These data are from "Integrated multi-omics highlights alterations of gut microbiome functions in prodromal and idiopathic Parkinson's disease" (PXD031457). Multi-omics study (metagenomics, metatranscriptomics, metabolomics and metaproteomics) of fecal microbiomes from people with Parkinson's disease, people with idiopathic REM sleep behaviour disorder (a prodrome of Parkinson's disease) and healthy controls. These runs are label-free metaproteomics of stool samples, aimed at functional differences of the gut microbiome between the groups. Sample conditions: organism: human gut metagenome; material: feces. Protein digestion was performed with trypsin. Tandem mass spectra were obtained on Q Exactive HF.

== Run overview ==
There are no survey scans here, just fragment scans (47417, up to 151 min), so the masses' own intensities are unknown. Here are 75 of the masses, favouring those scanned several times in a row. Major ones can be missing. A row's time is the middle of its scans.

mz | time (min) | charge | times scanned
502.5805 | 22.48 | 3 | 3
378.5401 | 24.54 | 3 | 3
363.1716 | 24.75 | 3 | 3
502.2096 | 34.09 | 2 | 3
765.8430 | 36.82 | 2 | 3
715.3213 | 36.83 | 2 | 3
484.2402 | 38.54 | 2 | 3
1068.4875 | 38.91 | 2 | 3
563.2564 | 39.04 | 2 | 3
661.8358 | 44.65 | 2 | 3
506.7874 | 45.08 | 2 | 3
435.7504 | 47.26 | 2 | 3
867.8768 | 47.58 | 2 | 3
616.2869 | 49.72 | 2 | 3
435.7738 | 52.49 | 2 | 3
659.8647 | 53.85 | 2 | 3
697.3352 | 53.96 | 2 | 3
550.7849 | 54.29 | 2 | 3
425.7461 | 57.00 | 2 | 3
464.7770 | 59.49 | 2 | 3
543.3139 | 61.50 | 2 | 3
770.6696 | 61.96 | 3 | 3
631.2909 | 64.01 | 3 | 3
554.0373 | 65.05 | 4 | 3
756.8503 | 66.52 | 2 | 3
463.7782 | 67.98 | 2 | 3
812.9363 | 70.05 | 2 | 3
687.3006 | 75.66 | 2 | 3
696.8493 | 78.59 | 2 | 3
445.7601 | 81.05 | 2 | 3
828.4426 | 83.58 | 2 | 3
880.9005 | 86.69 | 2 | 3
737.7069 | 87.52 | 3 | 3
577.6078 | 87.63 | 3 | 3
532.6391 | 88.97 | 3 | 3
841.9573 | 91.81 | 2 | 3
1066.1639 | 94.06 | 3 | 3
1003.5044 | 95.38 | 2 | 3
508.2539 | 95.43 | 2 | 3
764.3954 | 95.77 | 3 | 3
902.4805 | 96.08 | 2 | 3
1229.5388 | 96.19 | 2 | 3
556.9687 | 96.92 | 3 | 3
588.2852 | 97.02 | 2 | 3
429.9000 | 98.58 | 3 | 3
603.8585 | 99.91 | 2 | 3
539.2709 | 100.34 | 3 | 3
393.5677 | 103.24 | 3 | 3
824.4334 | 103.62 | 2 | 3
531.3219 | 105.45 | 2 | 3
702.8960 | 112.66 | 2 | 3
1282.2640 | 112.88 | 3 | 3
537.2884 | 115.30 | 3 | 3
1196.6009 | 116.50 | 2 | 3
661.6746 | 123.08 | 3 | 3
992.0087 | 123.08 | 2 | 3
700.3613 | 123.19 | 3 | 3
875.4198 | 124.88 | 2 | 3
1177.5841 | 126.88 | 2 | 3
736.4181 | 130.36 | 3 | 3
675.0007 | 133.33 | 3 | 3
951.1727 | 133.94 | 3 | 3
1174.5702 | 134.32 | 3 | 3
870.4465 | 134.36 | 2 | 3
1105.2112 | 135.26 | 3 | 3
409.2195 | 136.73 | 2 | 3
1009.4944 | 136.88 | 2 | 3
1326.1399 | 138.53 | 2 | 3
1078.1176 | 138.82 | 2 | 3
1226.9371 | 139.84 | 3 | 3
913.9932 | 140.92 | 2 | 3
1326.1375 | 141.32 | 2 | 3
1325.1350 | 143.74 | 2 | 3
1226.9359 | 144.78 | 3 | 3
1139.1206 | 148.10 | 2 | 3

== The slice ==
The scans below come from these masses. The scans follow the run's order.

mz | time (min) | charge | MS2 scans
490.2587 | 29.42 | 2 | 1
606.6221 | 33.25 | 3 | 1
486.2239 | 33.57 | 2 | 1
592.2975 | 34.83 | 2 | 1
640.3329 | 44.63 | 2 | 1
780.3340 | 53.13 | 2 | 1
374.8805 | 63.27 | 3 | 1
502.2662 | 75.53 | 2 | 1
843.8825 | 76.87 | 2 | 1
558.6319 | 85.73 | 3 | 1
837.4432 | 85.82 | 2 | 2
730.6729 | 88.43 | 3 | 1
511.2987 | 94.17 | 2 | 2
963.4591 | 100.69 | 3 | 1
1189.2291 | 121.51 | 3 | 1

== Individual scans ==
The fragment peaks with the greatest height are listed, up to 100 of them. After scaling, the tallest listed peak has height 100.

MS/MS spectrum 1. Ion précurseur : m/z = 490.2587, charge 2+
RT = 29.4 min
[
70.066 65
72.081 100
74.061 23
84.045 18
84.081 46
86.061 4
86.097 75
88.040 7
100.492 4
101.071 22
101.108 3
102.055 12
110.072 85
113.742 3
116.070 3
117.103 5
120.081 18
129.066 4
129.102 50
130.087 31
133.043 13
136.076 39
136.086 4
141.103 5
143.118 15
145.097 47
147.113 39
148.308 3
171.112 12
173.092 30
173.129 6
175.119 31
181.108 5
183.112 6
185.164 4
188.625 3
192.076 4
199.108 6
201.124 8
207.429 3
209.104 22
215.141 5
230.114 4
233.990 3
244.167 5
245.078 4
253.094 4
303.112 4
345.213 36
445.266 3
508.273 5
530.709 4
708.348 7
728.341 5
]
Labelled peaks:
y1	147.11
y3	345.21
y4	508.27
b2	173.09
y1-H2O	129.10
y1-NH3	130.09
a1	74.06
a2	145.10
a3	244.17
AV-CO internal	143.12
AV internal	171.11
PT internal	199.11
P immonium	70.07
V immonium	72.08
E-H2O immonium	84.05
K-NH3 immonium	84.08
K immonium	101.11
E immonium	102.06
Y immonium	136.08
Proposed sequence: TAVAEYPTK
Posterior probability: 70%
Other contenders: -

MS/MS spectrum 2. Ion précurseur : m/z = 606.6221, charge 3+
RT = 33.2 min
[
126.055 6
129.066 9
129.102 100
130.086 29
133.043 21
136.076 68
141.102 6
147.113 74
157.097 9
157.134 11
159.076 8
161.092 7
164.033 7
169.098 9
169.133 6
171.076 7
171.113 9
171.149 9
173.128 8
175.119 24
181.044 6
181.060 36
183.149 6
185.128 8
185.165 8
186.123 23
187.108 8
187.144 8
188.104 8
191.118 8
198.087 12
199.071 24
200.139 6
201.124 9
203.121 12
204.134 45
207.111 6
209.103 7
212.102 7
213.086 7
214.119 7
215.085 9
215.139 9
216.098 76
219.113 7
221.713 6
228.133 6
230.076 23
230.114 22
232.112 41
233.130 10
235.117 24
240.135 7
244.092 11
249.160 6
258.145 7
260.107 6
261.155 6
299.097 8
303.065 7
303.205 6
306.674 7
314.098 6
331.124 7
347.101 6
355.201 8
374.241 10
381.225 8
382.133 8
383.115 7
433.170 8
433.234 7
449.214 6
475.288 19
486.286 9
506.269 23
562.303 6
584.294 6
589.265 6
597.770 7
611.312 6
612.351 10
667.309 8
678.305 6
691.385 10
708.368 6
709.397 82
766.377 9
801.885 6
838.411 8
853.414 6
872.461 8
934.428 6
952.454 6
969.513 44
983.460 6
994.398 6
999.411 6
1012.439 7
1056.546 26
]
Labelled peaks:
y1	147.11
y2	204.13
y3	303.21
y4	374.24
y5	475.29
y6	612.35
y6(2+)	306.67
y7	709.40
y7(2+)	355.20
y8	872.46
y9	969.51
y10	1056.55
b2	216.10
b3	331.12
y1-H2O	129.10
y1-NH3	130.09
y2-H2O	186.12
y2-NH3	187.11
y7-H2O	691.39
y11-NH3(2+)	584.29
b2-H2O	198.09
b2-NH3	199.07
b3-NH3	314.10
a2	188.10
VG internal	157.10
AV internal	171.11
TQ-H2O internal	212.10
AVG internal	228.13
DN internal	230.08
TQ internal	230.11
PH internal	235.12
QD internal	244.09
PHTAV internal	506.27
Y immonium	136.08
Proposed sequence: SQDNSTQSPYPHTAVGK picked at isotope +1
Posterior probability: 99%
Other contenders: -

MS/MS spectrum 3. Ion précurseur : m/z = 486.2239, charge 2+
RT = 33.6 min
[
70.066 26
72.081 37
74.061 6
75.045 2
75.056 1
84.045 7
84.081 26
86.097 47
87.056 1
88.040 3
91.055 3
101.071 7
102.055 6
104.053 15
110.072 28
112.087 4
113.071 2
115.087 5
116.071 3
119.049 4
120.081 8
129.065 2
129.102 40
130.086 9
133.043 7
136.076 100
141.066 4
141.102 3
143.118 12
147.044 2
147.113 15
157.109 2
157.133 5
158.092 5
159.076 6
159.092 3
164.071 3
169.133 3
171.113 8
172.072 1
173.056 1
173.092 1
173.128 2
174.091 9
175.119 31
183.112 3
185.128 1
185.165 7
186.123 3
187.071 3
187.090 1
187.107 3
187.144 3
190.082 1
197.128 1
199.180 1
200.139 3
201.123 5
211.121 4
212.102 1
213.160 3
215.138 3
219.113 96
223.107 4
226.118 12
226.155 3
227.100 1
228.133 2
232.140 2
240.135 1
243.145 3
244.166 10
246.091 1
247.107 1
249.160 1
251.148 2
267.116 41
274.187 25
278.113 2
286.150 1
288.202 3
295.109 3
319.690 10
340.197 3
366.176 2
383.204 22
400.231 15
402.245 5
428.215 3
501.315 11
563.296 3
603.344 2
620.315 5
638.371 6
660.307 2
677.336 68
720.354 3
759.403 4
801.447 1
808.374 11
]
Labelled peaks:
y1	175.12
y3	400.23
y4	563.30
y5	620.32
y6	677.34
y7	808.37
b2	295.11
y1-H2O	157.11
y1-NH3	158.09
y2-NH3	286.15
y3-NH3	383.20
y6-NH3	660.31
a2	267.12
MGG internal	246.09
GGY internal	278.11
P immonium	70.07
Q-NH3 immonium	84.05
Q immonium	101.07
M immonium	104.05
R-NH3 immonium	112.09
Y immonium	136.08
Proposed sequence: YMGGYPQR
Posterior probability: 99%
Other contenders: -

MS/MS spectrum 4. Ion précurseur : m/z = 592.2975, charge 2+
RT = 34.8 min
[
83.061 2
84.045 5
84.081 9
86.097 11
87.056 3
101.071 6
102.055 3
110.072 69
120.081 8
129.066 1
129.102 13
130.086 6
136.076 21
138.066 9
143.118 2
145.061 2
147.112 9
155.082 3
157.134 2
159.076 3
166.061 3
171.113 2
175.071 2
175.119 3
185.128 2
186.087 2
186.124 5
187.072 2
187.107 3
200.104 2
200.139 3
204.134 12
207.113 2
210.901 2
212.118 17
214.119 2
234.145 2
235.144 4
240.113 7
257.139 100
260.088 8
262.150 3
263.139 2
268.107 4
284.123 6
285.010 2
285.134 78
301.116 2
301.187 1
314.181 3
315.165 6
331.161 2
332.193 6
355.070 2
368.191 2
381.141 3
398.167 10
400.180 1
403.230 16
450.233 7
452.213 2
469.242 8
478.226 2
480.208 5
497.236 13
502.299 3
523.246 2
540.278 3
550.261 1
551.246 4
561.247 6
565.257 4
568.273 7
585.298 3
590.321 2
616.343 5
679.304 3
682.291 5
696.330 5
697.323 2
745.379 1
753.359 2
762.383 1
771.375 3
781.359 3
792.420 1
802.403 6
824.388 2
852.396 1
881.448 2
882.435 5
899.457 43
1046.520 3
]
Labelled peaks:
y1	147.11
y2	204.13
y3	332.19
y4	403.23
y5	502.30
y6	616.34
y7	745.38
y8	802.40
y9	899.46
y9(2+)	450.23
y10	1046.52
b2	285.13
b6	682.29
b7	781.36
b8	852.40
y1-H2O	129.10
y1-NH3	130.09
y2-H2O	186.12
y2-NH3	187.11
y3-H2O	314.18
y3-NH3	315.17
y9-H2O	881.45
y9-NH3	882.44
a2	257.14
VA-CO internal	143.12
PG internal	155.08
GE-CO internal	159.08
VA internal	171.11
QG internal	186.09
GE internal	187.07
AQ internal	200.10
NV internal	214.12
PGE internal	284.12
GEN internal	301.12
PGEN internal	398.17
GENV internal	400.18
PGENV internal	497.24
PGENVA internal	568.27
E-H2O immonium	84.05
K-NH3 immonium	84.08
N immonium	87.06
Q immonium	101.07
E immonium	102.06
H immonium	110.07
F immonium	120.08
Proposed sequence: HFPGENVAQGK
Posterior probability: 99%
Other contenders: -

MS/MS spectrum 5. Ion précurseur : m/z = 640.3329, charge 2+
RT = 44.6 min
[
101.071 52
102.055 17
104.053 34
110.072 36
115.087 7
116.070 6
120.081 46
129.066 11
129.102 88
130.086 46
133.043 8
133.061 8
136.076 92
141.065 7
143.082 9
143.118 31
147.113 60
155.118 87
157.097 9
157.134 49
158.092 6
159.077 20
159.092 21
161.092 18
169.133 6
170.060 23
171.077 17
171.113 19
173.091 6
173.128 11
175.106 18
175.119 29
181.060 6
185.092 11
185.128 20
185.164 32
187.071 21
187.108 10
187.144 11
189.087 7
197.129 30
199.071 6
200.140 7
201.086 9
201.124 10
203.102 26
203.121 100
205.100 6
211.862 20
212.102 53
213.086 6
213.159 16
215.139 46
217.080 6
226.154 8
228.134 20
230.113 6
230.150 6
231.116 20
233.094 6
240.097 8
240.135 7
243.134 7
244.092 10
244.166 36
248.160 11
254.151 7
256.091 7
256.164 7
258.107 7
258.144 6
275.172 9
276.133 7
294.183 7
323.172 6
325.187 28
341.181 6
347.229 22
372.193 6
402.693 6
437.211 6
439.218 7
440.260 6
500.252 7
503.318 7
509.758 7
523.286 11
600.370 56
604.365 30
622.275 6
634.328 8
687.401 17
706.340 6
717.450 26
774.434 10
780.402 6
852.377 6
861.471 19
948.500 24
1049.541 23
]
Labelled peaks:
y1	147.11
y3	347.23
y5	503.32
y6	600.37
y7	687.40
y8	774.43
y9	861.47
y10	948.50
y11	1049.54
b2	231.12
y1-H2O	129.10
y1-NH3	130.09
a2	203.12
PGV internal	254.15
SPGV internal	341.18
M immonium	104.05
Proposed sequence: VMTSSSSPGVSLK
Posterior probability: 99%
Other contenders: -

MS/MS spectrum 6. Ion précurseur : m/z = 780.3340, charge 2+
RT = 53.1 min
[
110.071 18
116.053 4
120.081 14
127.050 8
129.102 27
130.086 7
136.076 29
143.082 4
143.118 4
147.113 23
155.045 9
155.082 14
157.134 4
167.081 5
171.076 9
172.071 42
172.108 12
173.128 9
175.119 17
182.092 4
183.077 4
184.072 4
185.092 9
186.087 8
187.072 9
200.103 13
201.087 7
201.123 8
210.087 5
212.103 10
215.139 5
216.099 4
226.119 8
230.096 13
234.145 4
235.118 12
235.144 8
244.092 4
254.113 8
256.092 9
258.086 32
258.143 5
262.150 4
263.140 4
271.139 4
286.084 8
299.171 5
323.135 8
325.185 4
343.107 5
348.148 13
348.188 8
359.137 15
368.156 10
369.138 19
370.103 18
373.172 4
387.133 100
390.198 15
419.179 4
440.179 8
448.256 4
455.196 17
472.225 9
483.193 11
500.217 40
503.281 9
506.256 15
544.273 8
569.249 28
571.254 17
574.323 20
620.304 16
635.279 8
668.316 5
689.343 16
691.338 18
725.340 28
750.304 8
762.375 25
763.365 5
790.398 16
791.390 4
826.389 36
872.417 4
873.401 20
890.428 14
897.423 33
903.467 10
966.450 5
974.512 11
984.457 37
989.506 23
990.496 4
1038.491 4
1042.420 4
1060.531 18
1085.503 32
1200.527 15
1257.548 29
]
Labelled peaks:
y1	175.12
y2	262.15
y4	569.25
y5	668.32
y6	725.34
y7	826.39
y8	897.42
y9	984.46
y10	1085.50
y11	1200.53
y12	1257.55
b2	172.07
y9-H2O	966.45
b2-NH3	155.05
b3-NH3	286.08
b4-NH3	343.11
TGV internal	258.14
F immonium	120.08
Proposed sequence: GNMGDTSATGVC(+57.02)FSR
Posterior probability: 99%
Other contenders: -

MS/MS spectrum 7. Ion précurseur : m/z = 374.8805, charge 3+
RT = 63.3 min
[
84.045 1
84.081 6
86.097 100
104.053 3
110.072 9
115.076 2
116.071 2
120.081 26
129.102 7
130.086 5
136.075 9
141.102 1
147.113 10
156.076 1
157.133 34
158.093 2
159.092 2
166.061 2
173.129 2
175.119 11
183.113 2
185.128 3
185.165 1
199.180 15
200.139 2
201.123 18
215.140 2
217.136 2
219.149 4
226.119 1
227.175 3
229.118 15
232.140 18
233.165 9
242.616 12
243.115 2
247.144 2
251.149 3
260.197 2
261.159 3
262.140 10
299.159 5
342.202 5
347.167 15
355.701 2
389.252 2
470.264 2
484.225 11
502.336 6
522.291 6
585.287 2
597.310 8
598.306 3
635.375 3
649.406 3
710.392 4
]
Labelled peaks:
y1	175.12
y2	232.14
y3	347.17
y4	484.23
y4(2+)	242.62
y5	597.31
y5(2+)	299.16
y6	710.39
y6(2+)	355.70
b2	185.13
y1-NH3	158.09
a2	157.13
LI-CO internal	199.18
ID-CO internal	201.12
LI internal	227.18
ID internal	229.12
IH internal	251.15
IDL internal	342.20
L/I immonium	86.10
H immonium	110.07
Proposed sequence: AIDLIIHN(+0.98)GR
Posterior probability: 99%
Other contenders: -

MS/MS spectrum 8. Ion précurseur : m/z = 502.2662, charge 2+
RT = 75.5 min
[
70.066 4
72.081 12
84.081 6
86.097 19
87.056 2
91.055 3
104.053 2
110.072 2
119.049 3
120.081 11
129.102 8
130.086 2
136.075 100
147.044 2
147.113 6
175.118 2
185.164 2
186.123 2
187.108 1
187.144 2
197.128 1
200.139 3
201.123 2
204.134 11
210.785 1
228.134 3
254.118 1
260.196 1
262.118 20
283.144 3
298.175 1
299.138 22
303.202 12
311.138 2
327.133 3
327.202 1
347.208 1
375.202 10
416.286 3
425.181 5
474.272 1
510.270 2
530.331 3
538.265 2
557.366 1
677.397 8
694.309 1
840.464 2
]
Labelled peaks:
y1	147.11
y2	204.13
y3	303.20
y4	416.29
y5	530.33
y6	677.40
y7	840.46
b2	327.13
y1-H2O	129.10
y1-NH3	130.09
y2-H2O	186.12
y2-NH3	187.11
a2	299.14
NI-CO internal	200.14
NI internal	228.13
FN internal	262.12
YF-CO internal	283.14
YF internal	311.14
NIV internal	327.20
FNI internal	375.20
YFN internal	425.18
FNIV internal	474.27
YFNI internal	538.27
V immonium	72.08
K-NH3 immonium	84.08
L/I immonium	86.10
N immonium	87.06
F immonium	120.08
Y immonium	136.08
Proposed sequence: YYFNIVGK
Posterior probability: 99%
Other contenders: -

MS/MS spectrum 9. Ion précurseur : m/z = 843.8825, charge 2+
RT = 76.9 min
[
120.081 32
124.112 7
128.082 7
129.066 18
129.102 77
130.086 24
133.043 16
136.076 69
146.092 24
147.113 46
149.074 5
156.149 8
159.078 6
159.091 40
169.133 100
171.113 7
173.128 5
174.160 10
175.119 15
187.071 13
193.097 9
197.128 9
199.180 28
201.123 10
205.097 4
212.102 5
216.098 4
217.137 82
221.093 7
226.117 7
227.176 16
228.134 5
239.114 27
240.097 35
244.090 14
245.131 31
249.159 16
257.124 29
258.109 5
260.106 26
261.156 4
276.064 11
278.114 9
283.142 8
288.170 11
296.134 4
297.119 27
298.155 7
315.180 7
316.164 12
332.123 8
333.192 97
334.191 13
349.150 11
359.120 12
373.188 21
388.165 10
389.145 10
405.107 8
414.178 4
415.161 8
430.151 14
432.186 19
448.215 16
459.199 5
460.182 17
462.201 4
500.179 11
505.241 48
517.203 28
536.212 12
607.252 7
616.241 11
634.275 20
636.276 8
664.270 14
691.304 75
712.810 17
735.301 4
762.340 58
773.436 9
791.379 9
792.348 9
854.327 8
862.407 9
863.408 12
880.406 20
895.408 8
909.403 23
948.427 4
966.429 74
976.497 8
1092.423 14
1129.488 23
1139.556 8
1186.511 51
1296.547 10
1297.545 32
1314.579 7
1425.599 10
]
Labelled peaks:
y1	147.11
y2	333.19
y3	448.22
y4	505.24
y5	634.28
y6	691.30
y7	762.34
y8	909.40
y9	966.43
y10	1129.49
y11	1186.51
y12	1314.58
b2	245.13
b3	373.19
y1-H2O	129.10
y1-NH3	130.09
y2-H2O	315.18
y2-NH3	316.16
y9-H2O	948.43
y12-H2O	1296.55
y12-NH3	1297.55
y13-NH3	1425.60
y13-H2O(2+)	712.81
a2	217.14
AG internal	129.07
GE-CO internal	159.08
GE internal	187.07
GY-CO internal	193.10
GF internal	205.10
GY internal	221.09
AGE-H2O internal	240.10
GEG internal	244.09
QQ internal	257.12
AGE internal	258.11
MQ internal	260.11
GYG internal	278.11
QGY internal	349.15
GEGD internal	359.12
MQQ internal	388.17
F immonium	120.08
Y immonium	136.08
W immonium	159.09
Proposed sequence: LMQQGYGFAGEGDWK
Posterior probability: 99%
Other contenders: -

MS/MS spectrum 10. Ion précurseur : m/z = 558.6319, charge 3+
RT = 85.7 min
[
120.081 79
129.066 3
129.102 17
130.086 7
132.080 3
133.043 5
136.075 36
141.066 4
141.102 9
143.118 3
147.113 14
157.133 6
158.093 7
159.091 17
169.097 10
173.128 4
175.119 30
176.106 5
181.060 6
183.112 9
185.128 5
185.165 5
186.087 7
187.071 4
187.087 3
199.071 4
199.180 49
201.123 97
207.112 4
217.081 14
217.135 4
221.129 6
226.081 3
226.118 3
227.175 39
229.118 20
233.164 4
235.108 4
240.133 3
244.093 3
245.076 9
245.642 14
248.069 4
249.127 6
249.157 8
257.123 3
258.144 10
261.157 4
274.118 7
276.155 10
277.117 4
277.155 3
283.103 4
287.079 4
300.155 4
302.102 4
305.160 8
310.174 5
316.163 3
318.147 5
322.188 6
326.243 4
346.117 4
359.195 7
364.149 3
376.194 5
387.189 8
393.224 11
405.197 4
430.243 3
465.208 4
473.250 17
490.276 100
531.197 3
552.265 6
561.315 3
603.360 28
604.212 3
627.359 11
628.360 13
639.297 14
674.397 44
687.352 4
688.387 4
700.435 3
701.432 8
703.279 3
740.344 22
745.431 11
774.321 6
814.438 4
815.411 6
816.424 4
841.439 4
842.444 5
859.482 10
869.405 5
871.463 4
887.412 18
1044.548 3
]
Labelled peaks:
y1	175.12
y2	322.19
y3	393.22
y4	490.28
y4(2+)	245.64
y5	603.36
y6	674.40
y7	745.43
y8	859.48
y8(2+)	430.24
y10	1044.55
b2	227.18
b3	326.24
b7	687.35
b8	815.41
y1-NH3	158.09
y2-NH3	305.16
y3-NH3	376.19
y4-NH3	473.25
y8-NH3	842.44
a2	199.18
PA-CO internal	141.10
AL-CO internal	157.13
PA internal	169.10
AL internal	185.13
GQ internal	186.09
SC(+57.02) internal	248.07
NAA internal	257.12
PAF internal	316.16
C(+57.02)GQ internal	346.12
F immonium	120.08
C(cam) immonium	133.04
Proposed sequence: LLVGSC(+57.02)GQNAALPAFR
Posterior probability: 99%
Other contenders: -

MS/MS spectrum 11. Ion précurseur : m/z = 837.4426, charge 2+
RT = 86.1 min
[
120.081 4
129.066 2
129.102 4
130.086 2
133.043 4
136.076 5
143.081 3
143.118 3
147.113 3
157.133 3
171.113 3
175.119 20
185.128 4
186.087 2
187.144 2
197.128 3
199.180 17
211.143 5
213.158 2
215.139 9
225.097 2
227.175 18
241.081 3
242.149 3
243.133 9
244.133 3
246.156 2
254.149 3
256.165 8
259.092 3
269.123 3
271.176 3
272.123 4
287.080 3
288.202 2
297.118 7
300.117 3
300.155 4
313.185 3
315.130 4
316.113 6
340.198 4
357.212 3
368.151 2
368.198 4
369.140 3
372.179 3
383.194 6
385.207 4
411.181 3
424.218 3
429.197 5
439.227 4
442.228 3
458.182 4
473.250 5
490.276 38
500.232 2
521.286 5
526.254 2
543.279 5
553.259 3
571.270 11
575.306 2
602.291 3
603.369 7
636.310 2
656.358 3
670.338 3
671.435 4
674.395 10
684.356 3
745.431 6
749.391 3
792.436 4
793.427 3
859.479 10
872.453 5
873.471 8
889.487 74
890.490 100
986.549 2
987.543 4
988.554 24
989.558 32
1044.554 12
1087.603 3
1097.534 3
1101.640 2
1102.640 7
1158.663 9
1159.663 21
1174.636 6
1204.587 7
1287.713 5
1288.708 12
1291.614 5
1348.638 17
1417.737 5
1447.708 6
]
Same neutral mass as scan 10, at another charge and at about the same time. Shared peaks include scan 10's b2, y1, y4, y6, y7, y8 and y10.
Labelled peaks:
y1	175.12
y4	490.28
y6	674.40
y7	745.43
y8	859.48
y9	987.54
y10	1044.55
y11	1204.59
y12	1291.61
y13	1348.64
y14	1447.71
b2	227.18
y4-NH3	473.25
a2	199.18
AAL internal	256.17
LVGS internal	357.21
F immonium	120.08
C(cam) immonium	133.04
Proposed sequence: LLVGSC(+57.02)GQNAALPAFR
Posterior probability: 99%
Other contenders: -

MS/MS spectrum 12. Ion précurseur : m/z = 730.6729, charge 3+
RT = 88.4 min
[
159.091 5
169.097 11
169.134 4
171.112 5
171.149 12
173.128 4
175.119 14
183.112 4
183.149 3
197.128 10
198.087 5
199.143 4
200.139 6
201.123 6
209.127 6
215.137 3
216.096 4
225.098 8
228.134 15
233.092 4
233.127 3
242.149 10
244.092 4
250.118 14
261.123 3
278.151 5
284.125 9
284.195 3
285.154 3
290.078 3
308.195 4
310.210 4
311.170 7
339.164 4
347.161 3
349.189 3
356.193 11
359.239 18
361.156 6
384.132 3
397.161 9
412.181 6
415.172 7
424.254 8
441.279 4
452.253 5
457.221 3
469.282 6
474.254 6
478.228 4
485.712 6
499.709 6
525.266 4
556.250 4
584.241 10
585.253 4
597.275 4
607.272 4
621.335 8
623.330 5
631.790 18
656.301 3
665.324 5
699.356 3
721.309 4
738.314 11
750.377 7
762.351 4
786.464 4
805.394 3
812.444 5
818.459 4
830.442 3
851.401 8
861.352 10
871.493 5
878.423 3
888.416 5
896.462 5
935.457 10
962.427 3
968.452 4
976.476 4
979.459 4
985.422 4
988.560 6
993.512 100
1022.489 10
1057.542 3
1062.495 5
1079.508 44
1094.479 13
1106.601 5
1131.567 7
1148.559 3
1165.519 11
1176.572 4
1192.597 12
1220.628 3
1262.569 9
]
Labelled peaks:
y1	175.12
y3	359.24
y5	621.34
y5(2+)	311.17
y6	750.38
y8	935.46
y9	1022.49
y10	1079.51
y11	1192.60
y12(2+)	665.32
y16(2+)	888.42
b3	415.17
b7	861.35
b8(2+)	499.71
b9(2+)	556.25
b3-H2O	397.16
b5-H2O	597.28
b9-NH3	1094.48
a2	250.12
MDH internal	384.13
Proposed sequence: NYHSLMDHLGSGQEFDLAR
Posterior probability: 99%
Other contenders: -

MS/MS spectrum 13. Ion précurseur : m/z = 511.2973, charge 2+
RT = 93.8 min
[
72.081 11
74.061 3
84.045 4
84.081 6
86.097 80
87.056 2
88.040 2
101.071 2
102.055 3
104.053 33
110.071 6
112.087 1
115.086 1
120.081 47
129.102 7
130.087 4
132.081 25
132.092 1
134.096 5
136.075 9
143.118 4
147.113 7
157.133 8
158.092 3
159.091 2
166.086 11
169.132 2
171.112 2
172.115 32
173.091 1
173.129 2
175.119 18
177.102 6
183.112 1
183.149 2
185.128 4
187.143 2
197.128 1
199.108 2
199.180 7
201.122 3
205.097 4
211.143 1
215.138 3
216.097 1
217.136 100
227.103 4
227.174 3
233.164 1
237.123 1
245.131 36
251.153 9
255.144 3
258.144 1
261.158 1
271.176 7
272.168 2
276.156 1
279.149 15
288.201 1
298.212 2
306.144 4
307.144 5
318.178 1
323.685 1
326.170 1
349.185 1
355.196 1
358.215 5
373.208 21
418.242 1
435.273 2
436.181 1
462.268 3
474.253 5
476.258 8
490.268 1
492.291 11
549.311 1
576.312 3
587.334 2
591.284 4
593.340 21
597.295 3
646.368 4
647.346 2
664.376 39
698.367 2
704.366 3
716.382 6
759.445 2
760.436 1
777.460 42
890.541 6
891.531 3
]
Labelled peaks:
y1	175.12
y2	288.20
y3	435.27
y4	492.29
y5	593.34
y6	664.38
y7	777.46
y8	890.54
b2	245.13
b3	358.22
y1-NH3	158.09
y2-NH3	271.18
y3-NH3	418.24
y5-NH3	576.31
y6-H2O	646.37
y6-NH3	647.35
y6-H2O(2+)	323.69
y7-H2O	759.45
y7-NH3	760.44
b7-H2O	716.38
a2	217.14
LA-CO internal	157.13
AT internal	173.09
GF-CO internal	177.10
LA internal	185.13
LL-CO internal	199.18
GF internal	205.10
LL internal	227.17
FL-CO internal	233.16
FL internal	261.16
LLA internal	298.21
TGF internal	306.14
GFL internal	318.18
T immonium	74.06
L/I immonium	86.10
M immonium	104.05
R-NH3 immonium	112.09
F immonium	120.08
Proposed sequence: MLLATGFLR
Posterior probability: 99%
Other contenders: -

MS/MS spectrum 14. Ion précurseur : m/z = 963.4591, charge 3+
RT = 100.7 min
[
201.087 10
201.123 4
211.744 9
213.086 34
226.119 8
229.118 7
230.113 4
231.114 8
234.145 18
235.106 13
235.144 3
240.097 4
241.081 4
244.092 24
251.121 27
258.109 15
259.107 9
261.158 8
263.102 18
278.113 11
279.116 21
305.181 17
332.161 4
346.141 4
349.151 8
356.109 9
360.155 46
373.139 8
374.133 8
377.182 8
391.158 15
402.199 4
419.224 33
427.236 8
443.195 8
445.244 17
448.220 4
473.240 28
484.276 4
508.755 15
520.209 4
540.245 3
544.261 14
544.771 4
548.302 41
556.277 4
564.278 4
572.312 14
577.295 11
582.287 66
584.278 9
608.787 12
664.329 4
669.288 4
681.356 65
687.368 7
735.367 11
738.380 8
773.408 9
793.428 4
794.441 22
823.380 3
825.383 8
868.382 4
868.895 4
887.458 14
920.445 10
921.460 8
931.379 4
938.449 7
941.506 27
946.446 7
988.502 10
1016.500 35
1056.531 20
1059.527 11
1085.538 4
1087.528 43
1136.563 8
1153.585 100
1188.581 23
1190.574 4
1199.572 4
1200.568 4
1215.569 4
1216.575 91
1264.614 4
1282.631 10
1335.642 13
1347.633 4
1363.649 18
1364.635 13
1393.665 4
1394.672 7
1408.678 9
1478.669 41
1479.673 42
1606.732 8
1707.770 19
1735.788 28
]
Labelled peaks:
y2	234.15
y3	305.18
y4	419.22
y5	582.29
y6	681.36
y7	794.44
y8	941.51
y9	1056.53
y10	1153.59
y10(2+)	577.30
y11	1282.63
b2	279.12
b4	548.30
b6	773.41
b7	887.46
b8	1016.50
b8(2+)	508.76
b9	1087.53
b9(2+)	544.26
b10	1216.58
b10(2+)	608.79
b11	1363.65
b12	1478.67
b13	1606.73
b14	1735.79
b14(2+)	868.38
y4-NH3	402.20
y5-H2O	564.28
y6-NH3	664.33
y10-NH3	1136.56
y11-H2O	1264.61
y12-NH3	1393.67
a2	251.12
a8	988.50
a10	1188.58
a11	1335.64
a14	1707.77
EA internal	201.09
PD internal	213.09
PQ internal	226.12
QE-CO internal	230.11
FD-CO internal	235.11
QE-H2O internal	240.10
NE internal	244.09
QE internal	258.11
FI internal	261.16
FD internal	263.10
YN internal	278.11
YNA internal	349.15
PDF internal	360.16
VYN internal	377.18
FDQ internal	391.16
VYNA internal	448.22
PDFI internal	473.24
PDFIVY internal	735.37
y12-NH3+i	1394.67
b12+i	1479.67
Proposed sequence: MFIRPQNEAEFDQEPDFIVYNASK
Posterior probability: 99%
Other contenders: -

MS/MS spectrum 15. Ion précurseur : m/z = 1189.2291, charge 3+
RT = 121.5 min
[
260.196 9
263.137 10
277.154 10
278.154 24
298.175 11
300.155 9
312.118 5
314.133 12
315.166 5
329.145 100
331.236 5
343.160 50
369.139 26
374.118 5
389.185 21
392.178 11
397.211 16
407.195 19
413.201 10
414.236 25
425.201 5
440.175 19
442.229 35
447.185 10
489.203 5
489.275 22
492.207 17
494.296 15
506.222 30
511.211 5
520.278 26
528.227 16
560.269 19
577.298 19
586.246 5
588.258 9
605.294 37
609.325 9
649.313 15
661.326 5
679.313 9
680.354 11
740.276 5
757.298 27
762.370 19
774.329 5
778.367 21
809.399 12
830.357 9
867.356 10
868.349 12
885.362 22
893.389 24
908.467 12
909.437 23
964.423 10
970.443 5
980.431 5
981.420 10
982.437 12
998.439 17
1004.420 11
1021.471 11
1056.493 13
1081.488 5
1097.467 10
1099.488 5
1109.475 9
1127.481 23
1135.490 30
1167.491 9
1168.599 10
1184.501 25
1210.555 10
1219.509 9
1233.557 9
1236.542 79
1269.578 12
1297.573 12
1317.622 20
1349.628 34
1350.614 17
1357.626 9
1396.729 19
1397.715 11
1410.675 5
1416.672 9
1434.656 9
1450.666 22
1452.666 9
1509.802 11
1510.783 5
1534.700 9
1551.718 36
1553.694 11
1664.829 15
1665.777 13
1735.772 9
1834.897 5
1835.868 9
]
Labelled peaks:
y2	278.15
y3	407.20
y4	520.28
y5	649.31
y6	778.37
y7	893.39
y9	1135.49
y10	1236.54
y11	1349.63
y12	1450.67
y13	1551.72
y14	1664.83
y16	1834.90
b3	329.15
b4	442.23
b5	605.29
y3-H2O	389.19
y8-NH3	1004.42
y10-NH3	1219.51
y13-NH3	1534.70
y16-NH3(2+)	909.44
b3-NH3	312.12
b4-NH3	425.20
b5-NH3	588.26
a4	414.24
a5	577.30
LY internal	277.15
LEG internal	300.16
PTD internal	314.13
NDL internal	343.16
DEE internal	374.12
DLY internal	392.18
PTDV internal	413.20
NDLY internal	506.22
PTDVD internal	528.23
Proposed sequence: VNDLYPTDVDNDQLEGLLTTITNQDEEIEMK
Posterior probability: 99%
Other contenders: -

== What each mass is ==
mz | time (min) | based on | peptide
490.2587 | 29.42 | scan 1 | TAVAEYPTK (uncertain)
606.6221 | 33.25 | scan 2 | SQDNSTQSPYPHTAVGK picked at isotope +1
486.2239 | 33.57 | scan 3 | YMGGYPQR
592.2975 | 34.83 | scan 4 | HFPGENVAQGK
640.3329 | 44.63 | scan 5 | VMTSSSSPGVSLK
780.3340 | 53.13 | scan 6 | GNMGDTSATGVC(+57.02)FSR
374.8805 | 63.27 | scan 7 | AIDLIIHN(+0.98)GR
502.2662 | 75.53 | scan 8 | YYFNIVGK
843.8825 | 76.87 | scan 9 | LMQQGYGFAGEGDWK
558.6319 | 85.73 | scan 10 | LLVGSC(+57.02)GQNAALPAFR
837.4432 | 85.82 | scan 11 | LLVGSC(+57.02)GQNAALPAFR
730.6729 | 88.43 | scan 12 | NYHSLMDHLGSGQEFDLAR
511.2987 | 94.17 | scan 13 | MLLATGFLR
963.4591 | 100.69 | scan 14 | MFIRPQNEAEFDQEPDFIVYNASK
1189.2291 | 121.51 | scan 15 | VNDLYPTDVDNDQLEGLLTTITNQDEEIEMK